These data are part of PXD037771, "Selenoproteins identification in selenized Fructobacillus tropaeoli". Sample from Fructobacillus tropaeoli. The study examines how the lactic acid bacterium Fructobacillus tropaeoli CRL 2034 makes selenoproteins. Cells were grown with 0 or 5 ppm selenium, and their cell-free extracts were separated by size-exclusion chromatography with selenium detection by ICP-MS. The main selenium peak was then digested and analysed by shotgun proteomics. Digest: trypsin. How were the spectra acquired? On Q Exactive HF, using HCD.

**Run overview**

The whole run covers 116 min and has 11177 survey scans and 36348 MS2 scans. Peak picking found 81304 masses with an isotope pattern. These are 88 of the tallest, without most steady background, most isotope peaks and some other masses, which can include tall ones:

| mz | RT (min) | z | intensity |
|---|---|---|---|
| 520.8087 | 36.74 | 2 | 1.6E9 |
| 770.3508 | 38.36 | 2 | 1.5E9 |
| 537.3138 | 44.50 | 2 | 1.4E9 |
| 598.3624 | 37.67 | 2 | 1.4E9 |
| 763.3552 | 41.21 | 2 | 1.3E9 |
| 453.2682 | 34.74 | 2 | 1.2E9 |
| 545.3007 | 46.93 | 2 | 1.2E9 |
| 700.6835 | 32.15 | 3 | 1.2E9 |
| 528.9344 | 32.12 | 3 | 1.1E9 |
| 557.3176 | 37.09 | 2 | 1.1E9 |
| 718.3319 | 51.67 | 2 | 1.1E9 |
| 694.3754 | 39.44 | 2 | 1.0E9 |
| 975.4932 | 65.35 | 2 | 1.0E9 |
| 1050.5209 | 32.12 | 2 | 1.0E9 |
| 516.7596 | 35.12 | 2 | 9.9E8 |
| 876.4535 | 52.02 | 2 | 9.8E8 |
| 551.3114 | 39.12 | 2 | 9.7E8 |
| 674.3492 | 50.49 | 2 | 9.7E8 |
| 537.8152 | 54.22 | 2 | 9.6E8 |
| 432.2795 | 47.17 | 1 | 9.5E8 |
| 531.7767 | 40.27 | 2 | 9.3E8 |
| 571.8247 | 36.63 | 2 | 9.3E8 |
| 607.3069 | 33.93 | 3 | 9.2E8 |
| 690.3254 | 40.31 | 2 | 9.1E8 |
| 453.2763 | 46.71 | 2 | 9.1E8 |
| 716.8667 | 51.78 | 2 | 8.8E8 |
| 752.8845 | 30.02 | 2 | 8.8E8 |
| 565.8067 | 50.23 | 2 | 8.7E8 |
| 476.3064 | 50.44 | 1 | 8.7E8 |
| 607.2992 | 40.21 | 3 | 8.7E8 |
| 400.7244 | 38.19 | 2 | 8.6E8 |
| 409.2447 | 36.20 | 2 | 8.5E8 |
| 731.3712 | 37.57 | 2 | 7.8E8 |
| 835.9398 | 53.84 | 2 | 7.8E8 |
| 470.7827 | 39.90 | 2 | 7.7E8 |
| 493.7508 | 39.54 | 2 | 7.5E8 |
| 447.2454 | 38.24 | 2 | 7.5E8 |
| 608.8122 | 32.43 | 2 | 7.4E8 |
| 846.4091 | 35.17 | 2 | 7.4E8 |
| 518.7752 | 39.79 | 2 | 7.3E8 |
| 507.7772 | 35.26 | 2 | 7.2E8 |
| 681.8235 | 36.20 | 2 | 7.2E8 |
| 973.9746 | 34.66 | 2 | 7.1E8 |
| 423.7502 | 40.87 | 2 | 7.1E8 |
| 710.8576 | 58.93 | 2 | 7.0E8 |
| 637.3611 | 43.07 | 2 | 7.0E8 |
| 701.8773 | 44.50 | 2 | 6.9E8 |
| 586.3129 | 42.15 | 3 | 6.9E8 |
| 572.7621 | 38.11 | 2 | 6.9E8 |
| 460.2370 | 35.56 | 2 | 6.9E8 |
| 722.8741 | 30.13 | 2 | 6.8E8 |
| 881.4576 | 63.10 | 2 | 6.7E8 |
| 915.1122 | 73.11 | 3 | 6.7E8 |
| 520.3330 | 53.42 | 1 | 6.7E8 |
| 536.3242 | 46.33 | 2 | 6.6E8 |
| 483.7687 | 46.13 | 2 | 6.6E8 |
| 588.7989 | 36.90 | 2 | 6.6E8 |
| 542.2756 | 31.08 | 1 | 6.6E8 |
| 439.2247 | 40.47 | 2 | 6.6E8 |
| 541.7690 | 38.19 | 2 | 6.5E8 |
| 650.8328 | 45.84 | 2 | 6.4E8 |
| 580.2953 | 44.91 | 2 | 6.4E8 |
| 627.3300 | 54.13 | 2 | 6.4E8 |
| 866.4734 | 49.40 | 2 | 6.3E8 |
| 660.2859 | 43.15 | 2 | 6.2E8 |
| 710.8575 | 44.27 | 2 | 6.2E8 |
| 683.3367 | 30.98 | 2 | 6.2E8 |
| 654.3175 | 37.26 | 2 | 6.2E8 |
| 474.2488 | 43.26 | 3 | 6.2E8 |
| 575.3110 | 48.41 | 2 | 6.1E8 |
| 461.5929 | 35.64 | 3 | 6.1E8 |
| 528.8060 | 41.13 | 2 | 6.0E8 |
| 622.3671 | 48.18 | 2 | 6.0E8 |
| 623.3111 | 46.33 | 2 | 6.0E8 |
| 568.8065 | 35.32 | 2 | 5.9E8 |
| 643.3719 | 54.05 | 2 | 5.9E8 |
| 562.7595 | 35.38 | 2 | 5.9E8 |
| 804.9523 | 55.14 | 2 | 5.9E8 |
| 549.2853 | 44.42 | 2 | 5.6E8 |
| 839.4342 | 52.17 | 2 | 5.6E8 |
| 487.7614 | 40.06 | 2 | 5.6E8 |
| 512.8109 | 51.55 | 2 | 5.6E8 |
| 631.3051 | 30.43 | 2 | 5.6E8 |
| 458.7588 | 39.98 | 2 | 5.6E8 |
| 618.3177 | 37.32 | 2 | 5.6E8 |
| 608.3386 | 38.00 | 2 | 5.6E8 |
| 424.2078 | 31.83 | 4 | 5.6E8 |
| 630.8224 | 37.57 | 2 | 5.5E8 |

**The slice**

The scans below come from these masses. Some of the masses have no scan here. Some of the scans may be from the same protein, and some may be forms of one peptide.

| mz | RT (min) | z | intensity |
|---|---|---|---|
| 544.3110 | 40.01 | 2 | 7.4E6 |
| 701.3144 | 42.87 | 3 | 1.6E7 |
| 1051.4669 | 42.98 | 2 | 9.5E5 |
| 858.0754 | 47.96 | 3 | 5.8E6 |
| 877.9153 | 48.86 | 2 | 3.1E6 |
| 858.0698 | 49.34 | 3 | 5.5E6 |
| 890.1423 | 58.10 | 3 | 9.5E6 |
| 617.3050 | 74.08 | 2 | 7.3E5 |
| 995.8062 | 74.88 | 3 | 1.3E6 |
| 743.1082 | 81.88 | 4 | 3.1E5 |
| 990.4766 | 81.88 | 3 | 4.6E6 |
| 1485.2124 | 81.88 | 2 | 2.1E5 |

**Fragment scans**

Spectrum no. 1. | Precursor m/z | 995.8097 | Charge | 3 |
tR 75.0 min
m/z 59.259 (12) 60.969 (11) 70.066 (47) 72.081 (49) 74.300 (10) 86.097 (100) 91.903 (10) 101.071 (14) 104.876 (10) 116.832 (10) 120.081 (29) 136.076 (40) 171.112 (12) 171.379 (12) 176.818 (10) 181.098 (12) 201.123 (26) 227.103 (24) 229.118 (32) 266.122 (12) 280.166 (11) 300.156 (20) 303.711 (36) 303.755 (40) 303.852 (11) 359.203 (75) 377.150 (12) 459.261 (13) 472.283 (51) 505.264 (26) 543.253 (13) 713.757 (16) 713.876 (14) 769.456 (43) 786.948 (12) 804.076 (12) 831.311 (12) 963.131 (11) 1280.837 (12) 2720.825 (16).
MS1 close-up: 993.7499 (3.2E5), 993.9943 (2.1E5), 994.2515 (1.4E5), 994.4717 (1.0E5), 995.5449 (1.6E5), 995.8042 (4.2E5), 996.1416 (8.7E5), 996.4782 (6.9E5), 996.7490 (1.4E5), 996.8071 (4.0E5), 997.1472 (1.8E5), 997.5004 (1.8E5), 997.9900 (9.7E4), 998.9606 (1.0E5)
Possible identities: {"DLAQDTVEM(+15.99)VLNFDDTTYEPTVLPSR": "60%"}
Peak assignments:
70.066 → immonium P
72.081 → immonium V
86.097 → immonium L/I
101.071 → immonium Q
120.081 → immonium F
136.076 → immonium Y
201.123 → a2
227.103 → internal EP
229.118 → b2
300.156 → b3
359.203 → y3
472.283 → y4
769.456 → y7

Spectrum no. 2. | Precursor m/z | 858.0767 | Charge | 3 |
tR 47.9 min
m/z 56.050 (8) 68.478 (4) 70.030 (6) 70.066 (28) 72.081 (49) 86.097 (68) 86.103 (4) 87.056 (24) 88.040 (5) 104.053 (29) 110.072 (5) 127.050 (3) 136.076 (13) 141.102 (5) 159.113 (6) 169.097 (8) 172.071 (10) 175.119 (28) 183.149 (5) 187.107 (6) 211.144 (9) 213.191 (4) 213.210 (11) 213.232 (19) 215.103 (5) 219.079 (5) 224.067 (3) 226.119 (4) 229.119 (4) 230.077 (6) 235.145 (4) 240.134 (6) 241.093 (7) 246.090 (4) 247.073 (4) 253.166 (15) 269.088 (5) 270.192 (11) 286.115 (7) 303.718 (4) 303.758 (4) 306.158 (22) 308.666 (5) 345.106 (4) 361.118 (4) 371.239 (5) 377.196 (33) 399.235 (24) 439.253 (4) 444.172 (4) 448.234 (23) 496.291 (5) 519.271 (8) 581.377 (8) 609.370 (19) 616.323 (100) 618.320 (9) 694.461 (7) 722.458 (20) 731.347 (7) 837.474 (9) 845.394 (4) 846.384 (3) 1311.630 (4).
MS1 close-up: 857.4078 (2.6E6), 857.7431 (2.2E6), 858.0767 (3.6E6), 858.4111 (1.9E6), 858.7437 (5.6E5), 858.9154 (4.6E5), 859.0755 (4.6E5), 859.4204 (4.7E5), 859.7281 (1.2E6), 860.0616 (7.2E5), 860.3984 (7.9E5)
Possible identities: {"VREPLIDMNGNNGSIDNDPAAAMR selected as M+2": "85%"}
Peak assignments:
70.066 → immonium P
72.081 → immonium V
86.097 → immonium L/I
87.056 → immonium N
88.040 → immonium D
104.053 → immonium M
141.102 → internal PA-28
169.097 → internal PA
172.071 → internal NG
175.119 → y1
183.149 → internal PL-28
211.144 → internal PL
219.079 → internal DM-28
229.119 → internal ID
230.077 → internal DN
240.134 → internal PAA
246.090 → internal MN
247.073 → internal DM
286.115 → internal NGN
306.158 → y2
308.666 → y6(2+)
345.106 → internal DND
361.118 → internal DMN
377.196 → y3
439.253 → internal PLID
448.234 → y4
496.291 → internal REPL
519.271 → y5
616.323 → y6
731.347 → y7
845.394 → y8

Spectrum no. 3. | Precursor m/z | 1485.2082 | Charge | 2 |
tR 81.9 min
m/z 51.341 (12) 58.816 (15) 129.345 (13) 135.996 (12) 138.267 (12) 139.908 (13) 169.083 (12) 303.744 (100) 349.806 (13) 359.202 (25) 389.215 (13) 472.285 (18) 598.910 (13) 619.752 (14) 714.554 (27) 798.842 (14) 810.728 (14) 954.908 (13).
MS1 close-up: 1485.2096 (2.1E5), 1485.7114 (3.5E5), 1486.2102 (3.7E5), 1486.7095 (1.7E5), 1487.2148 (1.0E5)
Possible identities: {"DLAQDTVEMVLNFDDTTYEPTVLPSR": "60%"}
Peak assignments:
359.202 → y3
472.285 → y4

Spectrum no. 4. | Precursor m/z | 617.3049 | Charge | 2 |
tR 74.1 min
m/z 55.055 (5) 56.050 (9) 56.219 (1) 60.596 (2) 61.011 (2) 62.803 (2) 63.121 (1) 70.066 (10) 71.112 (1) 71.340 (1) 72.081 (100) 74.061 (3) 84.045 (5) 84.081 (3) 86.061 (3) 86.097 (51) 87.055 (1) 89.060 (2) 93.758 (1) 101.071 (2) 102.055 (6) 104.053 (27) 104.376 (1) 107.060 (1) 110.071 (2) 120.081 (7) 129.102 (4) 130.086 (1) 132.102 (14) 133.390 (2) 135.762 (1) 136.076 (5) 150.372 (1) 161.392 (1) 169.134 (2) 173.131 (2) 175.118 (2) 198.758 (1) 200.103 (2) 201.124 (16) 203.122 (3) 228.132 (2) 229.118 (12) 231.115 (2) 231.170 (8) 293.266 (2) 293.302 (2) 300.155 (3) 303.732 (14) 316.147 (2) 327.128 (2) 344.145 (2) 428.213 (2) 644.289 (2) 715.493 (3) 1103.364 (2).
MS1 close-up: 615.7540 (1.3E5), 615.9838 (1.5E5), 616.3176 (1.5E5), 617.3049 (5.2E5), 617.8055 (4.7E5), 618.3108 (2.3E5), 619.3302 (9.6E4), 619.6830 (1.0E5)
Possible identities: {"DLAQDTVEMVL": "70%"}
Peak assignments:
72.081 → immonium V
74.061 → immonium T
84.045 → immonium E-18
86.097 → immonium L/I
101.071 → immonium Q
102.055 → immonium E
104.053 → immonium M
132.102 → y1
200.103 → internal AQ
201.124 → a2
203.122 → internal MV-28
229.118 → b2
231.115 → internal MV
231.170 → y2
300.155 → b3
428.213 → b4
644.289 → b6

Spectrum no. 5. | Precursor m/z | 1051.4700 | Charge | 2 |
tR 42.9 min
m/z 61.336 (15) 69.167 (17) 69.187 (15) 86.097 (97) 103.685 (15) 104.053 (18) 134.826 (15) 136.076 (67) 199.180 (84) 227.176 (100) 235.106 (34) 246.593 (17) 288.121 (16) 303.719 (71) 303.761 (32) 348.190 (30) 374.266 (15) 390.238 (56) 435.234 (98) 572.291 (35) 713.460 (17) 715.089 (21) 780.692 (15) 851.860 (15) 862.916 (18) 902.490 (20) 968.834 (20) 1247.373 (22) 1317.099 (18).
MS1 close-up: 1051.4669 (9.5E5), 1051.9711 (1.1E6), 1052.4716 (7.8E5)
Possible identities: {"ILYAMDQDSNTYDHPYR": "90%"}
Peak assignments:
86.097 → immonium L/I
104.053 → immonium M
136.076 → immonium Y
199.180 → a2
227.176 → b2
235.106 → internal YA
348.190 → internal LYA
390.238 → b3
435.234 → y3
572.291 → y4

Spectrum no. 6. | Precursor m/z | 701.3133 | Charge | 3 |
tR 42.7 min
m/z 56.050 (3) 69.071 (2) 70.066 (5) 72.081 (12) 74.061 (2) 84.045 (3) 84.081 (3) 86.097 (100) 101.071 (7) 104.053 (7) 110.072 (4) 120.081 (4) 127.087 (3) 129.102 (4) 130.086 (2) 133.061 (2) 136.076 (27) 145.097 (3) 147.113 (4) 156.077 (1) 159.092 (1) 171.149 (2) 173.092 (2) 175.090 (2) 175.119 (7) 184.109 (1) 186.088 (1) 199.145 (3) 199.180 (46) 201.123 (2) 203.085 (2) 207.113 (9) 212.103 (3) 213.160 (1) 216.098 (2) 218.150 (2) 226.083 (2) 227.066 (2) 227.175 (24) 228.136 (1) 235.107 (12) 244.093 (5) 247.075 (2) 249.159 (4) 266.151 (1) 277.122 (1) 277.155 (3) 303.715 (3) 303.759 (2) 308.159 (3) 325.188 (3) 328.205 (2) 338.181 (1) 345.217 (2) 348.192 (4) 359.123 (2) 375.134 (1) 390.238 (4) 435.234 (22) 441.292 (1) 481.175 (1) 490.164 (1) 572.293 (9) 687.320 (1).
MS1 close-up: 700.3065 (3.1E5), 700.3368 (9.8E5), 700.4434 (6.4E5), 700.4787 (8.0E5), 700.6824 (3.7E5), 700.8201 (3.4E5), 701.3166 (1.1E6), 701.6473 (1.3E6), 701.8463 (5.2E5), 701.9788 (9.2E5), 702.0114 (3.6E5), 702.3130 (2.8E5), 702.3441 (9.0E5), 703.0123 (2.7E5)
Same neutral mass as scan 5, at another charge and at about the same time. Shared peaks include scan 5's b2, b3, y3 and y4.
Possible identities: {"ILYAMDQDSNTYDHPYR": "90%"}
Peak assignments:
70.066 → immonium P
74.061 → immonium T
84.045 → immonium Q-17
86.097 → immonium L/I
101.071 → immonium Q
104.053 → immonium M
110.072 → immonium H
136.076 → immonium Y
175.090 → internal AM-28
175.119 → y1
199.180 → a2
203.085 → internal AM
207.113 → internal YA-28
216.098 → internal NT
227.175 → b2
235.107 → internal YA
244.093 → internal DQ
247.075 → internal MD
249.159 → internal LY-28
277.155 → internal LY
338.181 → y2
348.192 → internal LYA
375.134 → internal MDQ
390.238 → b3
435.234 → y3
481.175 → internal YAMD
572.293 → y4
687.320 → y5

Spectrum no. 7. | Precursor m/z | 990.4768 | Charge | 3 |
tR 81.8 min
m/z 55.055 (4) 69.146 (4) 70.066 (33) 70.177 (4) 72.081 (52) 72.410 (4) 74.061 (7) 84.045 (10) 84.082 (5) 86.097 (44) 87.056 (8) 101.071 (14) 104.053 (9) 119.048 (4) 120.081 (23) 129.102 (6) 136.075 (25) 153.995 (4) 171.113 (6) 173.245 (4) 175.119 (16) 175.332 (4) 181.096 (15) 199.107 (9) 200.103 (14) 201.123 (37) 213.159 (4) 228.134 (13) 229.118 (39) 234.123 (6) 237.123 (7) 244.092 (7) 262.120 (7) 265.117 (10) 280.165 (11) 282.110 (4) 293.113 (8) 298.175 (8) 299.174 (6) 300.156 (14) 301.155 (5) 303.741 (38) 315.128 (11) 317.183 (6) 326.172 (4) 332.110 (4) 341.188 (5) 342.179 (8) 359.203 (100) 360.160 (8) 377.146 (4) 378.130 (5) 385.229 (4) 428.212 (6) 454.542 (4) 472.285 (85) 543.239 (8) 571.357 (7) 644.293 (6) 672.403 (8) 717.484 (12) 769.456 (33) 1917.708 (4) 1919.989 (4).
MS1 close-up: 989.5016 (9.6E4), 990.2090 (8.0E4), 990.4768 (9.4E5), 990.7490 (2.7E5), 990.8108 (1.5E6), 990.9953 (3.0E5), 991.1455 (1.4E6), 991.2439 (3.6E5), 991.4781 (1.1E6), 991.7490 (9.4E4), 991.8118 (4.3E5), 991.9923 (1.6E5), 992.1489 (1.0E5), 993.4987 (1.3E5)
Possible identities: {"DLAQDTVEMVLNFDDTTYEPTVLPSR": "90%"}
Peak assignments:
70.066 → immonium P
72.081 → immonium V
74.061 → immonium T
84.045 → immonium E-18
86.097 → immonium L/I
87.056 → immonium N
101.071 → immonium Q
104.053 → immonium M
120.081 → immonium F
136.075 → immonium Y
171.113 → internal PT-28
175.119 → y1
181.096 → internal PT-18
199.107 → internal PT
200.103 → internal AQ
201.123 → a2
213.159 → internal VL
228.134 → y4-17(2+)
229.118 → b2
234.123 → internal NF-28
237.123 → internal TY-28
244.092 → internal QD
262.120 → internal NF
265.117 → internal TY
280.165 → internal PTV-18
293.113 → internal YE
298.175 → internal PTV
300.156 → b3
315.128 → internal AQD
332.110 → internal DDT
341.188 → y3-18
342.179 → y3-17
359.203 → y3
360.160 → internal VEM
377.146 → internal NFD
378.130 → internal FDD
385.229 → y7(2+)
428.212 → b4
472.285 → y4
543.239 → b5
571.357 → y5
644.293 → b6
672.403 → y6
769.456 → y7

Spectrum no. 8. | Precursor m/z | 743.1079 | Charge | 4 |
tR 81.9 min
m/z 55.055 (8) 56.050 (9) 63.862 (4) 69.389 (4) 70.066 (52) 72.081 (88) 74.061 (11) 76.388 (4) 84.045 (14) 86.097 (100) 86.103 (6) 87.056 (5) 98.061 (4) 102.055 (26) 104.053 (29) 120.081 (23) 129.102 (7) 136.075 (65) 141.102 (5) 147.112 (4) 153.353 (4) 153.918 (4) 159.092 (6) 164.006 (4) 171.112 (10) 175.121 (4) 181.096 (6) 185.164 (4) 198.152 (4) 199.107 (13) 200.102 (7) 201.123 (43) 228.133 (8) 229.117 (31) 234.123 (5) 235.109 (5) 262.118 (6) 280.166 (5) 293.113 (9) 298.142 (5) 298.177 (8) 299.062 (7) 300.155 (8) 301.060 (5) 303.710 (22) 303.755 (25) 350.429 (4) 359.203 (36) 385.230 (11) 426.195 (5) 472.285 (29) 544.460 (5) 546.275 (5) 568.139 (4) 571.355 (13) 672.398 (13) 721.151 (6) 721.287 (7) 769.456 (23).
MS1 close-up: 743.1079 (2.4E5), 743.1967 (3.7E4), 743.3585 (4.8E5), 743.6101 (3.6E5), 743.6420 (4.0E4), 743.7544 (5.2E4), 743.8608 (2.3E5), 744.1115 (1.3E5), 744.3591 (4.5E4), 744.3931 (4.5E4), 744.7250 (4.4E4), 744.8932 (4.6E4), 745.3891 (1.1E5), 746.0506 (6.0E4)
Same neutral mass as scan 7, in a different charge state and at about the same time. Recurring here: that scan's b3, y1, y3, y4, y5, y6, y7 and y7(2+).
Possible identities: {"DLAQDTVEMVLNFDDTTYEPTVLPSR": "90%"}
Peak assignments:
70.066 → immonium P
72.081 → immonium V
74.061 → immonium T
84.045 → immonium E-18
86.097 → immonium L/I
87.056 → immonium N
102.055 → immonium E
104.053 → immonium M
120.081 → immonium F
136.075 → immonium Y
171.112 → internal PT-28
175.121 → y1
181.096 → internal PT-18
199.107 → internal PT
200.102 → internal AQ
201.123 → a2
228.133 → y4-17(2+)
229.117 → b2
234.123 → internal NF-28
262.118 → internal NF
280.166 → internal PTV-18
293.113 → internal YE
298.177 → internal PTV
300.155 → b3
359.203 → y3
385.230 → y7(2+)
472.285 → y4
571.355 → y5
672.398 → y6
769.456 → y7

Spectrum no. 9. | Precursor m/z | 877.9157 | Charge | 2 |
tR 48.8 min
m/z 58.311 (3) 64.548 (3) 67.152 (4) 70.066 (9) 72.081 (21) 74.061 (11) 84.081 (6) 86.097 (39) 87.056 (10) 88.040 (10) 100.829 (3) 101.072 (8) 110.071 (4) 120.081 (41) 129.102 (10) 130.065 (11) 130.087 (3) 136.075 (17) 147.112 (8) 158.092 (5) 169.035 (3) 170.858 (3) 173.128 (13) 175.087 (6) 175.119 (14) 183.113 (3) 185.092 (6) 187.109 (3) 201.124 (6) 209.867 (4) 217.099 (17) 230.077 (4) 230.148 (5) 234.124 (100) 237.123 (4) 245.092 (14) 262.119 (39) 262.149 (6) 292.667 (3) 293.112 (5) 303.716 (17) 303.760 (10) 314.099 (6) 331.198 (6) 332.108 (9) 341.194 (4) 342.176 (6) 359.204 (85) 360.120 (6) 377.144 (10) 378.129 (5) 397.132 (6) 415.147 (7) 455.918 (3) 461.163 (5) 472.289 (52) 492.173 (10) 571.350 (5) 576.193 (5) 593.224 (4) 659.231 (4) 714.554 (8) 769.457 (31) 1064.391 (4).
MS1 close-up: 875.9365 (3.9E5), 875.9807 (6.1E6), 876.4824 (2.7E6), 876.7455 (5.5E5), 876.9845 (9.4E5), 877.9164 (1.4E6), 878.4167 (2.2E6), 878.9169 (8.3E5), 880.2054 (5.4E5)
Relative to scan 8, this peptide measures about 1214.59 Da lighter. Shared peaks include that scan's y1, y3, y4, y5 and y7.
Possible identities: {"NFDDTTYEPTVLPSR": "99%"}
Peak assignments:
70.066 → immonium P
72.081 → immonium V
74.061 → immonium T
86.097 → immonium L/I
87.056 → a1
88.040 → immonium D
120.081 → immonium F
136.075 → immonium Y
158.092 → y1-17
173.128 → internal TV-28
175.119 → y1
183.113 → internal TV-18
185.092 → internal PS
201.124 → internal TV
234.124 → a2
245.092 → b2-17
262.119 → b2
262.149 → y2
293.112 → internal YE
314.099 → internal DDT-18
332.108 → internal DDT
341.194 → y3-18
342.176 → y3-17
359.204 → y3
360.120 → b3-17
377.144 → b3
378.129 → internal FDD
472.289 → y4
492.173 → b4
571.350 → y5
576.193 → b5-17
593.224 → b5
769.457 → y7

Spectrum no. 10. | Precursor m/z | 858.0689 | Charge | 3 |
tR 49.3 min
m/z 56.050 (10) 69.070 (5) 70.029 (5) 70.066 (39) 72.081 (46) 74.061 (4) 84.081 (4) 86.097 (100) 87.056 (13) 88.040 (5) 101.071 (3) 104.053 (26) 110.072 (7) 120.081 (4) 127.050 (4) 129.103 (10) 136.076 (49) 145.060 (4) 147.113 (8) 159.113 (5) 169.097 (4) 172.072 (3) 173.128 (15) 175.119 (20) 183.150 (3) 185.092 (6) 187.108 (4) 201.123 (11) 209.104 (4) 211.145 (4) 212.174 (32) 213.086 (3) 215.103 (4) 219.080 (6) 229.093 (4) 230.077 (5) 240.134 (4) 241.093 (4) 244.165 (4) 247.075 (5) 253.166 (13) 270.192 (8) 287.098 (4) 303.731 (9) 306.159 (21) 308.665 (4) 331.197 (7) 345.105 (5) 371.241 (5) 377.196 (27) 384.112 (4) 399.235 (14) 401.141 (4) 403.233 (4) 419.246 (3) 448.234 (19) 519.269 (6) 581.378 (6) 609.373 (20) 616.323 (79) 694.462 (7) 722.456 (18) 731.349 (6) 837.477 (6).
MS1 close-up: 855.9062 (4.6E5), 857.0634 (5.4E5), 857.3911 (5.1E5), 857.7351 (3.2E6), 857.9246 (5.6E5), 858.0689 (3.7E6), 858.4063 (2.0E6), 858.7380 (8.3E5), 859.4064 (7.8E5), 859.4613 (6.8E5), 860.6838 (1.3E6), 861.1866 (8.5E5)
Possible identities: {"VREPLIDMNGNN(+0.98)GSIDNDPAAAMR selected as M+1": "35%", "VREPLIDMN(+0.98)GNNGSIDNDPAAAMR selected as M+1": "30%", "VREPLIDMNGNNGSIDN(+0.98)DPAAAMR selected as M+1": "5%", "VREPLIDMNGN(+0.98)NGSIDNDPAAAMR selected as M+1": "5%"}
Peak assignments, assuming the first:
70.066 → immonium P
72.081 → immonium V
86.097 → immonium L/I
87.056 → immonium N
88.040 → immonium D
104.053 → immonium M
127.050 → internal GS-18
145.060 → internal GS
169.097 → internal PA
172.072 → internal NG
173.128 → internal SI-28
175.119 → y1
183.150 → internal PL-28
185.092 → internal DP-28
201.123 → internal SI
211.145 → internal PL
213.086 → internal DP
219.080 → internal DM-28
230.077 → internal NN(+0.98)
240.134 → internal PAA
247.075 → internal DM
287.098 → internal GNN(+0.98)
306.159 → y2
308.665 → y6(2+)
345.105 → internal DND
377.196 → y3
401.141 → internal NGNN(+0.98)
403.233 → b7-18(2+)
448.234 → y4
519.269 → y5
616.323 → y6
731.349 → y7

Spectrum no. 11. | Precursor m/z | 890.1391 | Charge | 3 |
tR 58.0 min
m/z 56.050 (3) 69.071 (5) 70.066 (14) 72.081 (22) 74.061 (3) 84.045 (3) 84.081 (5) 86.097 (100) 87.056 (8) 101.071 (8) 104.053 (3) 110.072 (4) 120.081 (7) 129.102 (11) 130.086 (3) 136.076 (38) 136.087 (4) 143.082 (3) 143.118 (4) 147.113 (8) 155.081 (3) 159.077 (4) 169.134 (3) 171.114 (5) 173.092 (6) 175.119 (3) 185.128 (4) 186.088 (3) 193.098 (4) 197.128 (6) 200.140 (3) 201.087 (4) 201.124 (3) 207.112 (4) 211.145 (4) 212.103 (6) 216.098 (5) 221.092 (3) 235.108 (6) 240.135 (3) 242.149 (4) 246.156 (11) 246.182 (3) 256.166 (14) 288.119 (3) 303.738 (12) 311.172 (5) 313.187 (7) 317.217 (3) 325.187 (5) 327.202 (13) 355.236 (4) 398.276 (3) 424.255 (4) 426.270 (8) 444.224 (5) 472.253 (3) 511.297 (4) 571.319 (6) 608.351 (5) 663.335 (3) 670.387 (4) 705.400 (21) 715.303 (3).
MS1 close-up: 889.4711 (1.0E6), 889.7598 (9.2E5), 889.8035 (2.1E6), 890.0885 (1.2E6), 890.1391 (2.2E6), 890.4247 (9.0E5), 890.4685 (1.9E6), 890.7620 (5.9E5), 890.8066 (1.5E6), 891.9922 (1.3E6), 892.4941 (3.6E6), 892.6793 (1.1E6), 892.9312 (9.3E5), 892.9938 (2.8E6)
Possible identities: {"VPNLFVNGATGISAGYATDIPPHNLK selected as M+2": "85%"}
Peak assignments:
70.066 → immonium P
72.081 → immonium V
74.061 → y1(2+)
84.081 → immonium K-17
86.097 → immonium L/I
87.056 → immonium N
110.072 → immonium H
120.081 → immonium F
129.102 → y1-18
130.086 → y1-17
136.076 → immonium Y
143.118 → internal GI-28
147.113 → y1
155.081 → internal AT-18
159.077 → internal TG
169.134 → a2
171.114 → internal GI
173.092 → internal AT
193.098 → internal GY-28
197.128 → b2
201.124 → internal IS
207.112 → internal YA-28
211.145 → internal IP
212.103 → internal PN
216.098 → internal SAG
221.092 → internal GY
235.108 → internal YA
288.119 → internal ATD
311.172 → b3
325.187 → internal PNL
424.255 → b4
472.253 → internal PNLF
511.297 → y4
571.319 → b5
608.351 → y5
663.335 → y12(2+)
670.387 → b6
705.400 → y6

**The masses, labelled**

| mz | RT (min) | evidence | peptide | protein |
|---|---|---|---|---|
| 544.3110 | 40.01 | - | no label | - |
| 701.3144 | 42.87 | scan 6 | ILYAMDQDSNTYDHPYR | parC |
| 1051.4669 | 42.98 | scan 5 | ILYAMDQDSNTYDHPYR | parC |
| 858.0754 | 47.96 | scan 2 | VREPLIDMNGNNGSIDNDPAAAMR selected as M+2 | parC |
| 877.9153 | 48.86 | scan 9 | NFDDTTYEPTVLPSR | parC |
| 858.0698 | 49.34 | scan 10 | VREPLIDMNGNN(+0.98)GSIDNDPAAAMR selected as M+1 (only a guess) | parC, if the peptide is right |
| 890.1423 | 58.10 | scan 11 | VPNLFVNGATGISAGYATDIPPHNLK selected as M+2 | parC |
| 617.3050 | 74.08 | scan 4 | DLAQDTVEMVL (uncertain) | parC, if the peptide is right |
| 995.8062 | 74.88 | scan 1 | DLAQDTVEM(+15.99)VLNFDDTTYEPTVLPSR (uncertain) | parC, if the peptide is right |
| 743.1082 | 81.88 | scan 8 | DLAQDTVEMVLNFDDTTYEPTVLPSR | parC |
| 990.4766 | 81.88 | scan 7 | DLAQDTVEMVLNFDDTTYEPTVLPSR | parC |
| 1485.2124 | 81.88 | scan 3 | DLAQDTVEMVLNFDDTTYEPTVLPSR (uncertain) | parC, if the peptide is right |

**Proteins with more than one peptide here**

- Scans 2, 5, 6, 7, 8, 9 and 11: 5 peptides of DNA topoisomerase 4 subunit A (parC, A0ABN9YJ13). These scans cover residues 45-61, 95-118 and 134-185 of its 810 residues. Scans 1, 3, 4 and 10 may belong here too.